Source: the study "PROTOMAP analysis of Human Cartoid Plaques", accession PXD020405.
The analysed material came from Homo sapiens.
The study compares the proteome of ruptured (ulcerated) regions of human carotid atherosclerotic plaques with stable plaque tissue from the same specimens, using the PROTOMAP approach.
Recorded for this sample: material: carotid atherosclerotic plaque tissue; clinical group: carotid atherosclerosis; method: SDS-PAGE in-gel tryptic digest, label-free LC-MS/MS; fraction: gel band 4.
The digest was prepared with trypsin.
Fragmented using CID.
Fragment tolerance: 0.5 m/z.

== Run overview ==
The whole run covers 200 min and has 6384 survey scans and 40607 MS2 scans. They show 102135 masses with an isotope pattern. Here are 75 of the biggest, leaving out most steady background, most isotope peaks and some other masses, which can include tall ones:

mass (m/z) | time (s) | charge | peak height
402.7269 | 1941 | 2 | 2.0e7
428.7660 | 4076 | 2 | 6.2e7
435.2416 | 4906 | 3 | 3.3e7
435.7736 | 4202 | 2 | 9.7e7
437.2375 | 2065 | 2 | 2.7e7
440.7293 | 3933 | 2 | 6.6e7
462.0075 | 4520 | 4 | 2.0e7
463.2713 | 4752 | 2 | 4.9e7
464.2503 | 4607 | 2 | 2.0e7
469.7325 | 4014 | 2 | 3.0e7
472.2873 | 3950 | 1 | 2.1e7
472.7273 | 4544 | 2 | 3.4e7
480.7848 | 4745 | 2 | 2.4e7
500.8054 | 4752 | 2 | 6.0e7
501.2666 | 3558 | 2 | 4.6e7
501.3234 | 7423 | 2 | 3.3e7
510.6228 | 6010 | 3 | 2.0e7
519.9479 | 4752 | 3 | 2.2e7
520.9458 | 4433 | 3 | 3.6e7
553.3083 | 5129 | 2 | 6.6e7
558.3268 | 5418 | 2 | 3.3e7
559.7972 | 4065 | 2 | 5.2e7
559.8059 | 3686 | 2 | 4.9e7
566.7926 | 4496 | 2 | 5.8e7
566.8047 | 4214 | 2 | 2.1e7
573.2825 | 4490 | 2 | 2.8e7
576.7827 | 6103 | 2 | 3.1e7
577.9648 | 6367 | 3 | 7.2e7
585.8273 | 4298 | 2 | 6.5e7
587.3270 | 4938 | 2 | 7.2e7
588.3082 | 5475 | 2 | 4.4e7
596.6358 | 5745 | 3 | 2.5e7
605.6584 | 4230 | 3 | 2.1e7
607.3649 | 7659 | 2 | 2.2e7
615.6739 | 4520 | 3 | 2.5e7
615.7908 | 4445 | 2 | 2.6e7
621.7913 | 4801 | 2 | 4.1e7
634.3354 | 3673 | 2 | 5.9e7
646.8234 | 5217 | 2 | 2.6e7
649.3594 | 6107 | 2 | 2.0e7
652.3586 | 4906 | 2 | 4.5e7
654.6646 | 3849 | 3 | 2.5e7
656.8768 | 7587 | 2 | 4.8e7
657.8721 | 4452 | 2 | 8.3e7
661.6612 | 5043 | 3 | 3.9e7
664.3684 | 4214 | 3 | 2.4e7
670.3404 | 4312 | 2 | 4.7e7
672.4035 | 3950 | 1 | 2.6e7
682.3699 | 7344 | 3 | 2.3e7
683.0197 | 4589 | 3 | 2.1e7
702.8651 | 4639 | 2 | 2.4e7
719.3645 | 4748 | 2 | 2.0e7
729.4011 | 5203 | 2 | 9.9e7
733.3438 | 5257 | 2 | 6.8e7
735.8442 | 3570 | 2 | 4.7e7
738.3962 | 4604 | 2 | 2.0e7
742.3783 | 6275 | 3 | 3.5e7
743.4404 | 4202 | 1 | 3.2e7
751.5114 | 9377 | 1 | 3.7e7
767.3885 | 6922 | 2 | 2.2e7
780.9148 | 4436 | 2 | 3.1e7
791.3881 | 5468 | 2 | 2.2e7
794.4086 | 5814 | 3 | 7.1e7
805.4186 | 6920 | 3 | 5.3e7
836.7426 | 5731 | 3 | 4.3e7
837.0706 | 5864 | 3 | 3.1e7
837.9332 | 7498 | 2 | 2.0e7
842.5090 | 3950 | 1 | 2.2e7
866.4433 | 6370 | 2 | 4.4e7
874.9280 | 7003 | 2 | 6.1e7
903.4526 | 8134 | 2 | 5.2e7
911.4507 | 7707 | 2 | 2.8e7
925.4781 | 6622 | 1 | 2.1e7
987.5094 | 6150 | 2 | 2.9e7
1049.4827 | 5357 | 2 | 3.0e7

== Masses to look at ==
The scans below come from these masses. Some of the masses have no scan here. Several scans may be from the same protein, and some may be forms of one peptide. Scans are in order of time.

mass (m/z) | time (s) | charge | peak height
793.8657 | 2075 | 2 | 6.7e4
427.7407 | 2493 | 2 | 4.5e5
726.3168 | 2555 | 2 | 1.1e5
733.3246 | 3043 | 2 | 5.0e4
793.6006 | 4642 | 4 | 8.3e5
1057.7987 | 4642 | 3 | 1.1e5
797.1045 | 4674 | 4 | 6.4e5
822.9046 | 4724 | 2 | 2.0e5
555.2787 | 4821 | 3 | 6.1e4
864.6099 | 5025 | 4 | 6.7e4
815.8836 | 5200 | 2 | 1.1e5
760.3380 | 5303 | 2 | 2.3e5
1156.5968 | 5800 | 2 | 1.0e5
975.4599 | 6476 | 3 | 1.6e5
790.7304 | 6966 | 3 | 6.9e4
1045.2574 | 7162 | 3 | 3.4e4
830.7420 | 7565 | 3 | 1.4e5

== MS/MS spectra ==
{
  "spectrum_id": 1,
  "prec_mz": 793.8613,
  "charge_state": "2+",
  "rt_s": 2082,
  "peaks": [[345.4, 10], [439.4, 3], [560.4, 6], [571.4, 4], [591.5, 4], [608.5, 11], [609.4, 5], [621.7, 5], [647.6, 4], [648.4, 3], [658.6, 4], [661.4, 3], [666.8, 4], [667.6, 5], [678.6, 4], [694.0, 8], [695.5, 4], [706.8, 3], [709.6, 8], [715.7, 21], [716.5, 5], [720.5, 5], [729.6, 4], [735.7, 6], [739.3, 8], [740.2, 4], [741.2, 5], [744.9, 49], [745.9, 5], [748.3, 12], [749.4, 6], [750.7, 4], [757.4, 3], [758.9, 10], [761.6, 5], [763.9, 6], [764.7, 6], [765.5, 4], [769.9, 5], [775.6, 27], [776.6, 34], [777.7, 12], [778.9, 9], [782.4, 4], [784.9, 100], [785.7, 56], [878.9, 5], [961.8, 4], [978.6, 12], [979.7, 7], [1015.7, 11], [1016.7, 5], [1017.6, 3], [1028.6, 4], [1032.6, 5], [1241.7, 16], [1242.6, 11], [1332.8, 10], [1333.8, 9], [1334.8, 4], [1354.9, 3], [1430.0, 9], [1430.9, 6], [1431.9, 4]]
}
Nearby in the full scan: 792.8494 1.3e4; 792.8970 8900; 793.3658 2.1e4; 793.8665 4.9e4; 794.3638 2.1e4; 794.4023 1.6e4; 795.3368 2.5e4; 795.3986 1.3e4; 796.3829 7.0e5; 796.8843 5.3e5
Matched peaks: 715.7: y12++, 1241.7: b10, 978.6: y8, 1015.7: b8, 1242.6: b10 iso1, 608.5: b5, 345.4: y3, 1332.8: y11, 1333.8: y11 iso1, 1430.0: y12, 979.7: y8 iso1, 1430.9: y12 iso1, 1016.7: b8 iso1, 609.4: b5 iso1, 571.4: y5, 658.6: y6, 591.5: b5-NH3, 1354.9: b11
Leading candidate: RPPQEC(+57.02)C(+57.02)SPELGR with an M+1 precursor [medium]; RPPQ(+0.98)EC(+57.02)C(+57.02)SPELGR [very low]
The 1 Da shift has two readings: isotope or deamidation.

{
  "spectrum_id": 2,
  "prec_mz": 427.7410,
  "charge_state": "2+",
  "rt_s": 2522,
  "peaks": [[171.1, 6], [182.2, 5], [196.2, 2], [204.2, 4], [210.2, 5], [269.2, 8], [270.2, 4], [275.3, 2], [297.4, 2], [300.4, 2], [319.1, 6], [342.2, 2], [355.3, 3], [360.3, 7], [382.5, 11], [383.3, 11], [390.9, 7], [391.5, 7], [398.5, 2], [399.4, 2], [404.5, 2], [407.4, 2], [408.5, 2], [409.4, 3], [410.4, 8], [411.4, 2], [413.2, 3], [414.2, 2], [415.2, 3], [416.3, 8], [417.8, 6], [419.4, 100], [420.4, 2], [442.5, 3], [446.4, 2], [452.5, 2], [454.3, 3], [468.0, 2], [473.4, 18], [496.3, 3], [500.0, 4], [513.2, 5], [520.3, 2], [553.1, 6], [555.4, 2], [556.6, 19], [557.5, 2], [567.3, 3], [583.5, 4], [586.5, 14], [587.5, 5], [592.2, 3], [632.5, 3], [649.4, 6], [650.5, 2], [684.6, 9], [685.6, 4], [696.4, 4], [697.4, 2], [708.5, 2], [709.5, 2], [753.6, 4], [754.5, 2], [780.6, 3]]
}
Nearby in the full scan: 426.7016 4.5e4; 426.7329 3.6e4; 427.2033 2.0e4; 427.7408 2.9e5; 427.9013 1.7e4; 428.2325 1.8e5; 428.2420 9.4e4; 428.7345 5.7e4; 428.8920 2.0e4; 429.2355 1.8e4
Matched peaks: 684.6: y6, 171.1: b2, 685.6: y6 iso1, 555.4: y5, 399.4: b4
Leading candidate: VAEVHTAK [fairly high]

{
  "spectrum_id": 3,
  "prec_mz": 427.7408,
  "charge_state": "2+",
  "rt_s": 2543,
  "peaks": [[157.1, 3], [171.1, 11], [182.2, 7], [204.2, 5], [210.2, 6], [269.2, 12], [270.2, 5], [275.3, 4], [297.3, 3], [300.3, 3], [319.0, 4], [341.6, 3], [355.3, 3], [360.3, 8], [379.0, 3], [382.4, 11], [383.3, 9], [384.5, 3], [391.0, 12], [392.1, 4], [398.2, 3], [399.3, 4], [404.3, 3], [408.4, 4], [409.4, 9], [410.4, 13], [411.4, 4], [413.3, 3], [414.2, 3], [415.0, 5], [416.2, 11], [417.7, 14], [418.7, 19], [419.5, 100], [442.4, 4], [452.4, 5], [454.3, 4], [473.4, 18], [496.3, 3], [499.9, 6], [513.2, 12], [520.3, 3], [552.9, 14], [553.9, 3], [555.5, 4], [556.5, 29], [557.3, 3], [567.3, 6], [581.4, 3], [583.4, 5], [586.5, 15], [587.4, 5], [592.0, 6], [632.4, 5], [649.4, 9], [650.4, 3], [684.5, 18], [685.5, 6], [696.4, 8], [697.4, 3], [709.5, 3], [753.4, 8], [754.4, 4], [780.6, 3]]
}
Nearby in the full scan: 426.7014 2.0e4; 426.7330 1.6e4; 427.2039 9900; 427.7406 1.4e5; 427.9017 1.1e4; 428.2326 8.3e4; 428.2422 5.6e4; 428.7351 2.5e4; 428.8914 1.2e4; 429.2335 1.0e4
Matched peaks: 418.7: precursor-H2O++, 684.5: y6, 171.1: b2, 685.5: y6 iso1, 399.3: b4, 300.3: b3
Leading candidate: VAEVHTAK [low]; RLQDHGK with an M+1 precursor [very low]
More than one peptide fits the precursor and some of the fragments.

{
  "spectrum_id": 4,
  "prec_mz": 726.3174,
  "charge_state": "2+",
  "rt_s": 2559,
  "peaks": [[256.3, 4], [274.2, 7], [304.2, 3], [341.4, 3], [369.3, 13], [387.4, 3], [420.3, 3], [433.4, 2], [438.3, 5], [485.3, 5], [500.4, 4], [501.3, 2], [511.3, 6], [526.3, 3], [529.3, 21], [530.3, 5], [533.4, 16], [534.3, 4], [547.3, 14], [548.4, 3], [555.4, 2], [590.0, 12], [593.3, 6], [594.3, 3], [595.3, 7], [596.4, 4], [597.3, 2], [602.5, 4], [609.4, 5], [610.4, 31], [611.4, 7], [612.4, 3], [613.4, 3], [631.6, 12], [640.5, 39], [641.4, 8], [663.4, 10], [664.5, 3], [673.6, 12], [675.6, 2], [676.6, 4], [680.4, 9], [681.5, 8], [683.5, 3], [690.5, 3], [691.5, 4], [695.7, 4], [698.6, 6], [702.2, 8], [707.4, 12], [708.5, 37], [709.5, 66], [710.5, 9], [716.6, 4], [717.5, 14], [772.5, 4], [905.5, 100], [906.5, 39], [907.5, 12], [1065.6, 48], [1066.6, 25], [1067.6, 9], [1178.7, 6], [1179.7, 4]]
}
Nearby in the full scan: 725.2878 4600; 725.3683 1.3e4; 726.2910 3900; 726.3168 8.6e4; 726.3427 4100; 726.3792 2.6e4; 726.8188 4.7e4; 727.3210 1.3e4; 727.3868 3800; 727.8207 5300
Matched peaks: 905.5: y7, 1065.6: y8, 906.5: y7 iso1, 640.5: y10++, 1066.6: y8 iso1, 529.3: b5-H2O, 533.4: y8++, 547.3: b5, 717.5: precursor-H2O++, 369.3: b4-H2O, 631.6: y10-H2O++, 590.0: y9++, 663.4: y5-NH3, 680.4: y5, 274.2: b3, 593.3: y4, 1178.7: y9, 530.3: b5-H2O iso1, 256.3: b3-H2O, 772.5: b7, 1179.7: y9 iso1, 387.4: b4, 548.4: b5 iso1, 664.5: y5-NH3 iso1, 594.3: y4 iso1, 304.2: y2, 433.4: y3
Leading candidate: TATLC(+57.02)PQSC(+57.02)EER [high]

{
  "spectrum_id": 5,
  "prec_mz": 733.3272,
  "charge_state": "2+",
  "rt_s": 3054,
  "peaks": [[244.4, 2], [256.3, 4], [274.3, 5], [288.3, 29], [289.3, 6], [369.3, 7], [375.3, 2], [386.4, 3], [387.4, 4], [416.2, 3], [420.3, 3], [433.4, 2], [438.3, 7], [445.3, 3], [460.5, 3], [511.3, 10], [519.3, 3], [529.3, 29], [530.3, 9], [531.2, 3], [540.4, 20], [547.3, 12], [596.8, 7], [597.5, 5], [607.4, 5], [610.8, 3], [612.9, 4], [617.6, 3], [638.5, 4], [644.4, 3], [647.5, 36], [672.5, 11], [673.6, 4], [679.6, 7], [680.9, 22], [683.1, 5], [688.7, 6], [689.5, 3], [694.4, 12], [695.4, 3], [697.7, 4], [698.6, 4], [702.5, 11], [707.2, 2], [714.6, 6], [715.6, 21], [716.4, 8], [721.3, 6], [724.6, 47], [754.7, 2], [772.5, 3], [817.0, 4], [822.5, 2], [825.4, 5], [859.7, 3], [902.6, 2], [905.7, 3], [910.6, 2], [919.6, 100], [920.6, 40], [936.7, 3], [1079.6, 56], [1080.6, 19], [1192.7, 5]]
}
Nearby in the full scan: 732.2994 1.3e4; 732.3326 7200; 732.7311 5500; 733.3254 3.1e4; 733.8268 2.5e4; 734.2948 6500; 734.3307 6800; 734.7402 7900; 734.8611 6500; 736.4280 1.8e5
Relative to scan 4, the neutral mass is about 14.02 Da heavier. Recurring here: that scan's b3, b4, b5, b7 and y3. Moved by the same mass, divided by the ion's charge: scan 4's y4 to 607.4, y5 to 694.4, y7 to 919.6, y8 to 1079.6, y8++ to 540.4.
Matched peaks: 919.6: y7, 1079.6: y8, 724.6: precursor-H2O++, 920.6: y7 iso1, 647.5: y10++, 529.3: b5-H2O, 540.4: y8++, 1080.6: y8 iso1, 547.3: b5, 694.4: y5, 530.3: b5-H2O iso1, 369.3: b4-H2O, 1192.7: y9, 274.3: b3, 607.4: y4, 256.3: b3-H2O, 387.4: b4, 519.3: a5, 416.2: y3-NH3, 644.4: b6, 695.4: y5 iso1, 772.5: b7, 822.5: y6, 433.4: y3
Leading candidate: TATLC(+57.02)PQSC(+71.04)EER [medium]

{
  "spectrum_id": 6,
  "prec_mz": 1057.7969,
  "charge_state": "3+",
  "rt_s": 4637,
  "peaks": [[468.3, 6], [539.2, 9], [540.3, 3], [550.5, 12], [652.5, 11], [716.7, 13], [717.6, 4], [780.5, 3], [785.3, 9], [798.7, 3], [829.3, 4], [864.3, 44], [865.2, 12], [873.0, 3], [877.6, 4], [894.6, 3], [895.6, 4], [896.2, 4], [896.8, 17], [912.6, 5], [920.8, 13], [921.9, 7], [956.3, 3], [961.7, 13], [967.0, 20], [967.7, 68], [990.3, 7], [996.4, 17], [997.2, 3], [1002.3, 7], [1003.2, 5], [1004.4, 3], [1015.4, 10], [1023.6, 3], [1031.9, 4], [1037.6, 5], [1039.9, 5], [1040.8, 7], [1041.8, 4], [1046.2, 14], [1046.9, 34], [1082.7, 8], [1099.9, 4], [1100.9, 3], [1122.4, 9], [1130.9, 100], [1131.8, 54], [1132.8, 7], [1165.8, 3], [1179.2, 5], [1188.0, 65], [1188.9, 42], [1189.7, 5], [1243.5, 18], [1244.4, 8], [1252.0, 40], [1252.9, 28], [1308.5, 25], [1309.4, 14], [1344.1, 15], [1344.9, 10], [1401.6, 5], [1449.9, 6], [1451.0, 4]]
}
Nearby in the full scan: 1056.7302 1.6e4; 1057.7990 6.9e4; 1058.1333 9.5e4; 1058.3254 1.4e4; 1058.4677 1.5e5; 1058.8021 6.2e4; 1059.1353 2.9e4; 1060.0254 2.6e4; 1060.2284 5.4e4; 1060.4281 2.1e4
Matched peaks: 1130.9: y20++, 967.7: b27+++, 1188.0: y21++, 864.3: y16++, 1252.0: y22++, 1308.5: y23++, 967.0: y26+++, 920.8: y17++, 716.7: y13++, 550.5: y10++, 785.3: y14++, 539.2: b6-H2O, 468.3: b5-H2O, 1449.9: y26++, 912.6: b9, 540.3: b6-H2O iso1
Leading candidate: EGSPDALQNPC(+57.02)YIGTHGC(+57.02)DTNAAC(+57.02)RPGPR [fairly high]

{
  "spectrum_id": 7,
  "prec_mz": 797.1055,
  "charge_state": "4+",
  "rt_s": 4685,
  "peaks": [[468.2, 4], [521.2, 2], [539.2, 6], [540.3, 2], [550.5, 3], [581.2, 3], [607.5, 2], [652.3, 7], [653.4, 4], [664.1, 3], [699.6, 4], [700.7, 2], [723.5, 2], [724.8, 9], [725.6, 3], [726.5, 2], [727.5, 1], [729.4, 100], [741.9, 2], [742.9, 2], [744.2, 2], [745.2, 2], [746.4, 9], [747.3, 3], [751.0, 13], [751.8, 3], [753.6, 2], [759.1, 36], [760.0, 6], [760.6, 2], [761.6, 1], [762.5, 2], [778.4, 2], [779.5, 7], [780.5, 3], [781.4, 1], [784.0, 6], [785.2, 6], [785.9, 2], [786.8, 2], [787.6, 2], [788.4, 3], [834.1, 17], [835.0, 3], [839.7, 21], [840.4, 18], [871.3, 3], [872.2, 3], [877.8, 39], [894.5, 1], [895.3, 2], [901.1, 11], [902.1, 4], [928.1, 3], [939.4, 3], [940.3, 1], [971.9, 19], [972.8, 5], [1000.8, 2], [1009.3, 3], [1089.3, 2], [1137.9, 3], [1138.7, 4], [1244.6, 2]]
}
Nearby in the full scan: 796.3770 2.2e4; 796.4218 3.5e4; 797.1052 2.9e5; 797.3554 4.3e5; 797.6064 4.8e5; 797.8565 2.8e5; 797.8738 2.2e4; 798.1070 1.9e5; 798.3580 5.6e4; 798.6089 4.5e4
Matched peaks: 877.8: b16++, 759.1: b14++, 839.7: y22+++, 971.9: y26+++, 901.1: y24+++, 652.3: b7-H2O, 539.2: b6-H2O, 468.2: b5-H2O, 653.4: b7-H2O iso1, 540.3: b6-H2O iso1
Leading candidate: EGSPDALQNPC(+71.04)YIGTHGC(+57.02)DTNAAC(+57.02)RPGPR [very low]

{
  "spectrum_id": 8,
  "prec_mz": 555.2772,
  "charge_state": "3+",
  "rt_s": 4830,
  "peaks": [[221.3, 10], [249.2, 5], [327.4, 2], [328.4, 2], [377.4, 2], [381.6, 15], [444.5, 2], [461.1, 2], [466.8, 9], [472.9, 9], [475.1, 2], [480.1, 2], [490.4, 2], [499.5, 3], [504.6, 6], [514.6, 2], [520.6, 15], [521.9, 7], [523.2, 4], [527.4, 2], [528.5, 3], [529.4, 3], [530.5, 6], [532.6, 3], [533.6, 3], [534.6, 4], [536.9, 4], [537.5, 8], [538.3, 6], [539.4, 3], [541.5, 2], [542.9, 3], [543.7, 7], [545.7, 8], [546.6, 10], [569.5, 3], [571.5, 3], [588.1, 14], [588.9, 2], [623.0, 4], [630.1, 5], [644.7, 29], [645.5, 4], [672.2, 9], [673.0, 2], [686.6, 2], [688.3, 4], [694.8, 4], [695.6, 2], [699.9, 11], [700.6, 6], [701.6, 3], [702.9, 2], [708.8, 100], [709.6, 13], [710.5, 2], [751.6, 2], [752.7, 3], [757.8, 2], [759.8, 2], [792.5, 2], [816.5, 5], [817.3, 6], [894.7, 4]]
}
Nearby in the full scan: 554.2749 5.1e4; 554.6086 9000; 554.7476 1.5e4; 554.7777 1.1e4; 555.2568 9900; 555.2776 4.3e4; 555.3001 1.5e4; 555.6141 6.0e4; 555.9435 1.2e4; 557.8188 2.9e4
Matched peaks: 708.8: y12++, 644.7: y11++, 588.1: y10++, 221.3: a2, 472.9: y12+++, 249.2: b2, 688.3: b6-H2O
Leading candidate: TFQLDTAVDRPC(+71.04)AR [medium]

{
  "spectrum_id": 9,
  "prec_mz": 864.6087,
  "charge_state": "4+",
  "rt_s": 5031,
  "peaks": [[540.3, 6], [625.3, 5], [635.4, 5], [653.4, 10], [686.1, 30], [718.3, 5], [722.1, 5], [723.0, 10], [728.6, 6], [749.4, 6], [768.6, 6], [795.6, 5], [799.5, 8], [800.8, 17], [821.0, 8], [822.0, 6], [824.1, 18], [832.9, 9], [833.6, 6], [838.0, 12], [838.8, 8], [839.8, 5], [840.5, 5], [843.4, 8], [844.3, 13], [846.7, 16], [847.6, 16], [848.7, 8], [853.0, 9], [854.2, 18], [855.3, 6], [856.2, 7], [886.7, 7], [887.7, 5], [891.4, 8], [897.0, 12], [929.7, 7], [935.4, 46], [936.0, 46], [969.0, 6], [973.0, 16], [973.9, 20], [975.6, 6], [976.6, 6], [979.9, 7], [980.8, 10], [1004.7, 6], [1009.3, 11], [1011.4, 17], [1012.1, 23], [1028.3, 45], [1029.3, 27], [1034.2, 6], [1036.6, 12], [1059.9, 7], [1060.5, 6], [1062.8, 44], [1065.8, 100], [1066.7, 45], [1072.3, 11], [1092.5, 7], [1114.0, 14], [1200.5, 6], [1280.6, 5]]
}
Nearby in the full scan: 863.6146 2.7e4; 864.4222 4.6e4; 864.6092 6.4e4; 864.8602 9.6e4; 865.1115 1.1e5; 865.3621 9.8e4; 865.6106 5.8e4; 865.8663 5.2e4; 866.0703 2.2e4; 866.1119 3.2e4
Matched peaks: 1065.8: y27+++, 935.4: y24+++, 936.0: y16++, 1028.3: y18++, 1011.4: y26+++, 973.0: y25+++, 1114.0: b19++, 897.0: y23+++, 653.4: b5, 540.3: b4
Leading candidate: TC(+57.02)YDIDEC(+57.02)SEQPSVC(+57.02)GSHTIC(+57.02)NNHPGTFR(+14.02) [very low]

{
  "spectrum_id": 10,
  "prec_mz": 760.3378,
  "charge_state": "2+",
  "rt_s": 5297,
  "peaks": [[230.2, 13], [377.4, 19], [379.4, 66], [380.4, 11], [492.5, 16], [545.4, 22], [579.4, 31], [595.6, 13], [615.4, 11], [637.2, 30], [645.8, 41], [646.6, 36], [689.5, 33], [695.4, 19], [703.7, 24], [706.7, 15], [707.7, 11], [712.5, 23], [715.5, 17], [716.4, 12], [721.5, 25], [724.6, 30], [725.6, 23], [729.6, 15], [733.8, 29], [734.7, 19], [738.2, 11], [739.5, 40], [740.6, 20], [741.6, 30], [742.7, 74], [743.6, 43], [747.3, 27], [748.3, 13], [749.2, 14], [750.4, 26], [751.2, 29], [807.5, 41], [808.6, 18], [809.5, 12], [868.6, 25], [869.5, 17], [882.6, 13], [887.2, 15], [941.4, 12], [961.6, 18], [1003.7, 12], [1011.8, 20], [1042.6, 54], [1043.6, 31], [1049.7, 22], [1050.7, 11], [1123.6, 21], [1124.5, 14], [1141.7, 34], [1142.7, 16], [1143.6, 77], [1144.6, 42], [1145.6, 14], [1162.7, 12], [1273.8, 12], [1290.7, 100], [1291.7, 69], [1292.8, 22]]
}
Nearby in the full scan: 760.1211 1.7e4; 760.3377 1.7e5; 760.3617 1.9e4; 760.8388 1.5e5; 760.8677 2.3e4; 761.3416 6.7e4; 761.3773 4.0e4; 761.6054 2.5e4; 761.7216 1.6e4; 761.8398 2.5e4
Matched peaks: 1290.7: y10, 1143.6: y9, 1291.7: y10 iso1, 379.4: y3, 1042.6: y8, 1144.6: y9 iso1, 645.8: y10++, 739.5: y6, 1141.7: b9, 579.4: y5, 1043.6: y8 iso1, 721.5: y6-H2O, 1123.6: b9-H2O, 740.6: y6 iso1, 377.4: b3, 492.5: y4, 1142.7: b9 iso1, 230.2: b2, 882.6: y7, 941.4: b7, 380.4: y3 iso1
Leading candidate: TQFTC(+57.02)E(+14.02)C(+57.02)SIGFR [fairly high]

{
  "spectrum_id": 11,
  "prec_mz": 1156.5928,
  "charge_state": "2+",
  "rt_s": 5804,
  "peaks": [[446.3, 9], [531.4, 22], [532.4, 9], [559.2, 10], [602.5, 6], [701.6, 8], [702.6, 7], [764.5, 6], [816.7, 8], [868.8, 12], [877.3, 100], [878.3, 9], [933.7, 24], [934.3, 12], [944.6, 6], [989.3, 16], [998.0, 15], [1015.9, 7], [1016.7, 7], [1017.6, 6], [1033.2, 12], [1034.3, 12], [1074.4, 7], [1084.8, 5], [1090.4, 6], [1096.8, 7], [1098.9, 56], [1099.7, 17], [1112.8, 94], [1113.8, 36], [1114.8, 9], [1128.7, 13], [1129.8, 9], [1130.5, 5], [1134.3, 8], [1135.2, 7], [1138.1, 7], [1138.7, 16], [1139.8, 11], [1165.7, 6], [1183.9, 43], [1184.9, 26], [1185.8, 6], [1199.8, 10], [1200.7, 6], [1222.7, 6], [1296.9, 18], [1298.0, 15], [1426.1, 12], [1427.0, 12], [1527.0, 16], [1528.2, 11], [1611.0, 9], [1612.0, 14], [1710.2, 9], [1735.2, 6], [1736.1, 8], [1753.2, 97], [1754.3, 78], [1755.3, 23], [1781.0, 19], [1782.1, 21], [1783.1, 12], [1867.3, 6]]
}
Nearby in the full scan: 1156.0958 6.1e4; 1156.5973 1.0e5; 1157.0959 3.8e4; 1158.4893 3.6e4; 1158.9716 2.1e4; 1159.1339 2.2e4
Matched peaks: 877.3: y17++, 1753.2: y17, 1112.8: y11, 1754.3: y17 iso1, 1098.9: y21++, 1183.9: y12, 1113.8: y11 iso1, 1184.9: y12 iso1, 933.7: y18++, 531.4: y5, 1782.1: b17 iso1, 1781.0: b17, 1296.9: y13, 1527.0: y15, 998.0: y19++, 1298.0: y13 iso1, 1128.7: b10, 1033.2: y20++, 1426.1: y14, 1427.0: y14 iso1, 1199.8: b11, 446.3: b4, 1611.0: b15, 532.4: y5 iso1, 1129.8: b10 iso1, 1736.1: y17-NH3, 816.7: y8, 701.6: y7, 1015.9: y10, 1735.2: y17-H2O, 602.5: y6, 944.6: y9, 1165.7: y12-H2O, 1200.7: b11 iso1
Leading candidate: DMAQLPETEIAPAKDVAPSTVK with an M+1 precursor [medium]

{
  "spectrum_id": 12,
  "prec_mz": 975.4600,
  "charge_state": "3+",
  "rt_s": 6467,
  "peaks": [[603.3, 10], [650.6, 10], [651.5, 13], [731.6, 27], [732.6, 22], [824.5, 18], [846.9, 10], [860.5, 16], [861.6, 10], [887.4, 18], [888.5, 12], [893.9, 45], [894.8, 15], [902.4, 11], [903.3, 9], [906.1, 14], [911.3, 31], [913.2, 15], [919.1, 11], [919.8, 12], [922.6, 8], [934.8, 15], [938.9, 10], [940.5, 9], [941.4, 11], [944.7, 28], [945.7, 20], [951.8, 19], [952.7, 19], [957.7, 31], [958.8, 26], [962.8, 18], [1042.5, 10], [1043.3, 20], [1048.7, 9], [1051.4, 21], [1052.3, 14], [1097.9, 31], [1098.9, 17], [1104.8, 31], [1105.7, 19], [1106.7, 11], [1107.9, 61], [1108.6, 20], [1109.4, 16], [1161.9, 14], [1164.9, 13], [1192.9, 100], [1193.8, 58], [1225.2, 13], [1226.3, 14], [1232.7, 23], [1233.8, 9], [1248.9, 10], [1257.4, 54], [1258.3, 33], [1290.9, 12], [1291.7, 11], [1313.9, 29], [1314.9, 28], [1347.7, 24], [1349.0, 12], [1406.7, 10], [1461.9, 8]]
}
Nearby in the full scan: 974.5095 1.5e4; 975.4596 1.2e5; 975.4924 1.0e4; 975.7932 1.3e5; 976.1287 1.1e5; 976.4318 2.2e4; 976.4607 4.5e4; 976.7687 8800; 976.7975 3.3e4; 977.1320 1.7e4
Matched peaks: 1192.9: y23++, 1107.9: y21++, 1257.4: y24++, 1097.9: b22++, 911.3: b18++, 1104.8: y10, 1313.9: y25++, 944.7: y9, 731.6: y6, 1232.7: y12, 1051.4: y20++, 945.7: y9 iso1, 952.7: b9, 1105.7: y10 iso1, 951.8: y18++, 824.5: b8, 1226.3: b24++, 1161.9: b23++, 1290.9: b25++, 1406.7: y13, 1233.8: y12 iso1, 1461.9: b14
Leading candidate: LGQLEGLLQAHGDEGC(+71.04)GAC(+57.02)GGVQEELGR [fairly high]

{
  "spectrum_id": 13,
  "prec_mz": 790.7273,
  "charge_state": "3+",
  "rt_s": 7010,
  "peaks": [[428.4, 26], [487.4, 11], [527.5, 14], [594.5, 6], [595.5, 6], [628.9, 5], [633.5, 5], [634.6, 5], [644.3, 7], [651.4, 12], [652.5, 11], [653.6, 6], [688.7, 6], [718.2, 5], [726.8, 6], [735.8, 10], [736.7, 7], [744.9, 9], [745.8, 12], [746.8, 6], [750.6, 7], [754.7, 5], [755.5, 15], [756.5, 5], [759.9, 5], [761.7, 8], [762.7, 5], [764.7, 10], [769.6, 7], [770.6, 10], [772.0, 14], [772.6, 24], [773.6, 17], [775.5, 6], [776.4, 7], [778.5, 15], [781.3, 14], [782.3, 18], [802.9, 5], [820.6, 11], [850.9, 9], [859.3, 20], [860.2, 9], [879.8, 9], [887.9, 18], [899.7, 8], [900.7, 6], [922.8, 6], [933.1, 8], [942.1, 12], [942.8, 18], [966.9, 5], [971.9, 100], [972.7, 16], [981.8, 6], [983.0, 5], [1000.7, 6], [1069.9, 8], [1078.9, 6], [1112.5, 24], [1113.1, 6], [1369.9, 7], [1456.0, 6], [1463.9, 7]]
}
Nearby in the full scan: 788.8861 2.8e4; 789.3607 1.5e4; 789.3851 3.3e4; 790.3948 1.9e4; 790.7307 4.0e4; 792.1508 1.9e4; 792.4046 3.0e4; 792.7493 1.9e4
Matched peaks: 971.9: b17++, 428.4: y4, 1112.5: b20++, 527.5: y5, 942.1: y17++, 487.4: b4, 770.6: y7, 735.8: b13++, 899.7: y8, 933.1: y17-H2O++, 1369.9: b12, 1000.7: y9, 900.7: y8 iso1, 1078.9: y19++, 628.9: b11++
Leading candidate: NVC(+57.02)LPPEM(+15.99)EVALTEDQVPALK with an M+1 precursor [low]; N(+0.98)VC(+57.02)LPPEM(+15.99)EVALTEDQVPALK [very low]; NVC(+57.02)LPPEM(+15.99)EVALTEDQ(+0.98)VPALK [very low]

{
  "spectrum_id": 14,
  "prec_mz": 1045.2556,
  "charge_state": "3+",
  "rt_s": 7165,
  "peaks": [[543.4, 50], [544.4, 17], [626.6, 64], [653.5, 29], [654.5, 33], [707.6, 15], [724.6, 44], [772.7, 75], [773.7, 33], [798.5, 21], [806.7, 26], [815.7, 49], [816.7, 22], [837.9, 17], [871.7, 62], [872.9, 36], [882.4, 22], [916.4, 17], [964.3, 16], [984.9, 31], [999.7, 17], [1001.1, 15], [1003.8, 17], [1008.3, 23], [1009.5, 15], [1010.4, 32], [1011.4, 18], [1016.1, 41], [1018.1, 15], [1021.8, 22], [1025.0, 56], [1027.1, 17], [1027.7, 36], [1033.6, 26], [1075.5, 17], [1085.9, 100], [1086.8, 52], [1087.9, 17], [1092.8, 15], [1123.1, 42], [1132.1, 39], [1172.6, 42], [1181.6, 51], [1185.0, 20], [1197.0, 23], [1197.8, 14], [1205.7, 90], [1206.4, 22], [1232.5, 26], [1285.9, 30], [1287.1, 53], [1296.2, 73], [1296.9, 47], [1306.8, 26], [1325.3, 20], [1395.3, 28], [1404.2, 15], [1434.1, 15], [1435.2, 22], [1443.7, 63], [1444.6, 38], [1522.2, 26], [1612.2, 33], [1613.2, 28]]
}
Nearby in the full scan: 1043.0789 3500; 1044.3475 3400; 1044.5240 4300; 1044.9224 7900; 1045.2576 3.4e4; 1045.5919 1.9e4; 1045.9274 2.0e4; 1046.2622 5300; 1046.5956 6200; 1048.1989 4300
Matched peaks: 1085.9: y10, 1205.7: y24++, 772.7: y7, 1296.2: b26++, 871.7: y8, 1086.8: y10 iso1, 1181.6: b24++, 543.4: y5, 724.6: b7, 1132.1: b23++, 872.9: y8 iso1, 773.7: y7 iso1, 984.9: y9, 1285.9: y12, 653.5: b6, 1306.8: b13, 1232.5: b25++ or y25-H2O++, 1197.0: y24-H2O++, 1435.2: b29-H2O++ or b15, 1021.8: y20++ or y30+++, 1185.0: y11, 916.4: b19-H2O++, 544.4: y5 iso1, 1404.2: y28++, 1092.8: b11, 707.6: b7-NH3
Leading candidate: AKQPDLAPGLTTIGASPTQ(+0.98)TVTLVTQPVVTK [fairly high]

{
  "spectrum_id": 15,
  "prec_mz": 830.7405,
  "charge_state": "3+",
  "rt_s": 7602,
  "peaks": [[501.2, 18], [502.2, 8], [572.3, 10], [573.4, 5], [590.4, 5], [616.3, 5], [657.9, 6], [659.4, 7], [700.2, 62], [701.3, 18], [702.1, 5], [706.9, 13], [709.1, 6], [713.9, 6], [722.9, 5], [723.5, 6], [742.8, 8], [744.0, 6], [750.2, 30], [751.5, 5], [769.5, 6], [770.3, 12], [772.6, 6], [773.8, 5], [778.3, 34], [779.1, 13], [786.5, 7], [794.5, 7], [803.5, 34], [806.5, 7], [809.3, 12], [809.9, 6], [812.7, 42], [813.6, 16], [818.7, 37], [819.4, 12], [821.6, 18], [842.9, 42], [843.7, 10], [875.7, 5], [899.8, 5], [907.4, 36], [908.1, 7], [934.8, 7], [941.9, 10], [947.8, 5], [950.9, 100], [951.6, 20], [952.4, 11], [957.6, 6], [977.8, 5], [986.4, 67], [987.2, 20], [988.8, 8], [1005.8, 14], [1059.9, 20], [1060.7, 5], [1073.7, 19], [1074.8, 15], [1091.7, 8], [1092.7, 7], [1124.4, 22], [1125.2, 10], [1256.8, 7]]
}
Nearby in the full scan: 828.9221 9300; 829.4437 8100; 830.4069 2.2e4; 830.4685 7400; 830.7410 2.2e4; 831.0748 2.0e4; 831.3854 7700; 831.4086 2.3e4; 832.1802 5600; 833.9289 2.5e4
Matched peaks: 950.9: y17++, 986.4: y18++, 700.2: y13++, 842.9: y15++, 907.4: y16++, 778.3: y14++, 750.2: y20+++, 1124.4: y20++, 1059.9: y19++, 821.6: y7, 501.2: b4-H2O, 941.9: y17-H2O++, 572.3: b5-H2O, 502.2: b4-H2O iso1, 806.5: b7, 590.4: b5
Leading candidate: EIEM(+15.99)ASEERPPAQ(+0.98)ALEIMMGLK [fairly high]

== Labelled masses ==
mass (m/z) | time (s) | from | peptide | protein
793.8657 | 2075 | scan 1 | RPPQEC(+57.02)C(+57.02)SPELGR with an M+1 precursor (uncertain) | EMILIN1
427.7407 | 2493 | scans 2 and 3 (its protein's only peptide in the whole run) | VAEVHTAK | DYNC2I1 (rests on one peptide)
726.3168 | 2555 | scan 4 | TATLC(+57.02)PQSC(+57.02)EER | VWF
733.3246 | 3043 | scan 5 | TATLC(+57.02)PQSC(+71.04)EER (uncertain) | VWF, if the peptide is right
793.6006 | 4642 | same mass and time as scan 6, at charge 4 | EGSPDALQNPC(+57.02)YIGTHGC(+57.02)DTNAAC(+57.02)RPGPR | NID1
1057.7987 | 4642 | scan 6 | EGSPDALQNPC(+57.02)YIGTHGC(+57.02)DTNAAC(+57.02)RPGPR | NID1
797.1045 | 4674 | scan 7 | EGSPDALQNPC(+71.04)YIGTHGC(+57.02)DTNAAC(+57.02)RPGPR (only a guess) | NID1, if the peptide is right
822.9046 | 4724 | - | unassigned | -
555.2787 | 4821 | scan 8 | TFQLDTAVDRPC(+71.04)AR (uncertain) | LAMA5, if the peptide is right
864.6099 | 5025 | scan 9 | TC(+57.02)YDIDEC(+57.02)SEQPSVC(+57.02)GSHTIC(+57.02)NNHPGTFR(+14.02) (only a guess) | NID1, if the peptide is right
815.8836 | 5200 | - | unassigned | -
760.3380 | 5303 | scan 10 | TQFTC(+57.02)E(+14.02)C(+57.02)SIGFR | NID1
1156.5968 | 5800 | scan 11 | DMAQLPETEIAPAKDVAPSTVK with an M+1 precursor (uncertain) | MAP4, if the peptide is right
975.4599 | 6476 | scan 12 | LGQLEGLLQAHGDEGC(+71.04)GAC(+57.02)GGVQEELGR | EMILIN1
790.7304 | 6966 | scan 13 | NVC(+57.02)LPPEM(+15.99)EVALTEDQVPALK with an M+1 precursor (only a guess) | MAP4, if the peptide is right
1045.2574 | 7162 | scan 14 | AKQPDLAPGLTTIGASPTQ(+0.98)TVTLVTQPVVTK | DMD
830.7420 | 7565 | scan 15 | EIEM(+15.99)ASEERPPAQ(+0.98)ALEIMMGLK | MAP4

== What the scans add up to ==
- Scans 1 and 12: 2 peptides of EMILIN-1 (EMILIN1, Q9Y6C2). These scans cover residues 348-360 and 567-594 of its 1016 residues.
- Scans 6 and 10: 2 peptides of Nidogen-1 (NID1, P14543). These scans cover residues 662-702 of its 1247 residues. Scans 7 and 9 may belong here too.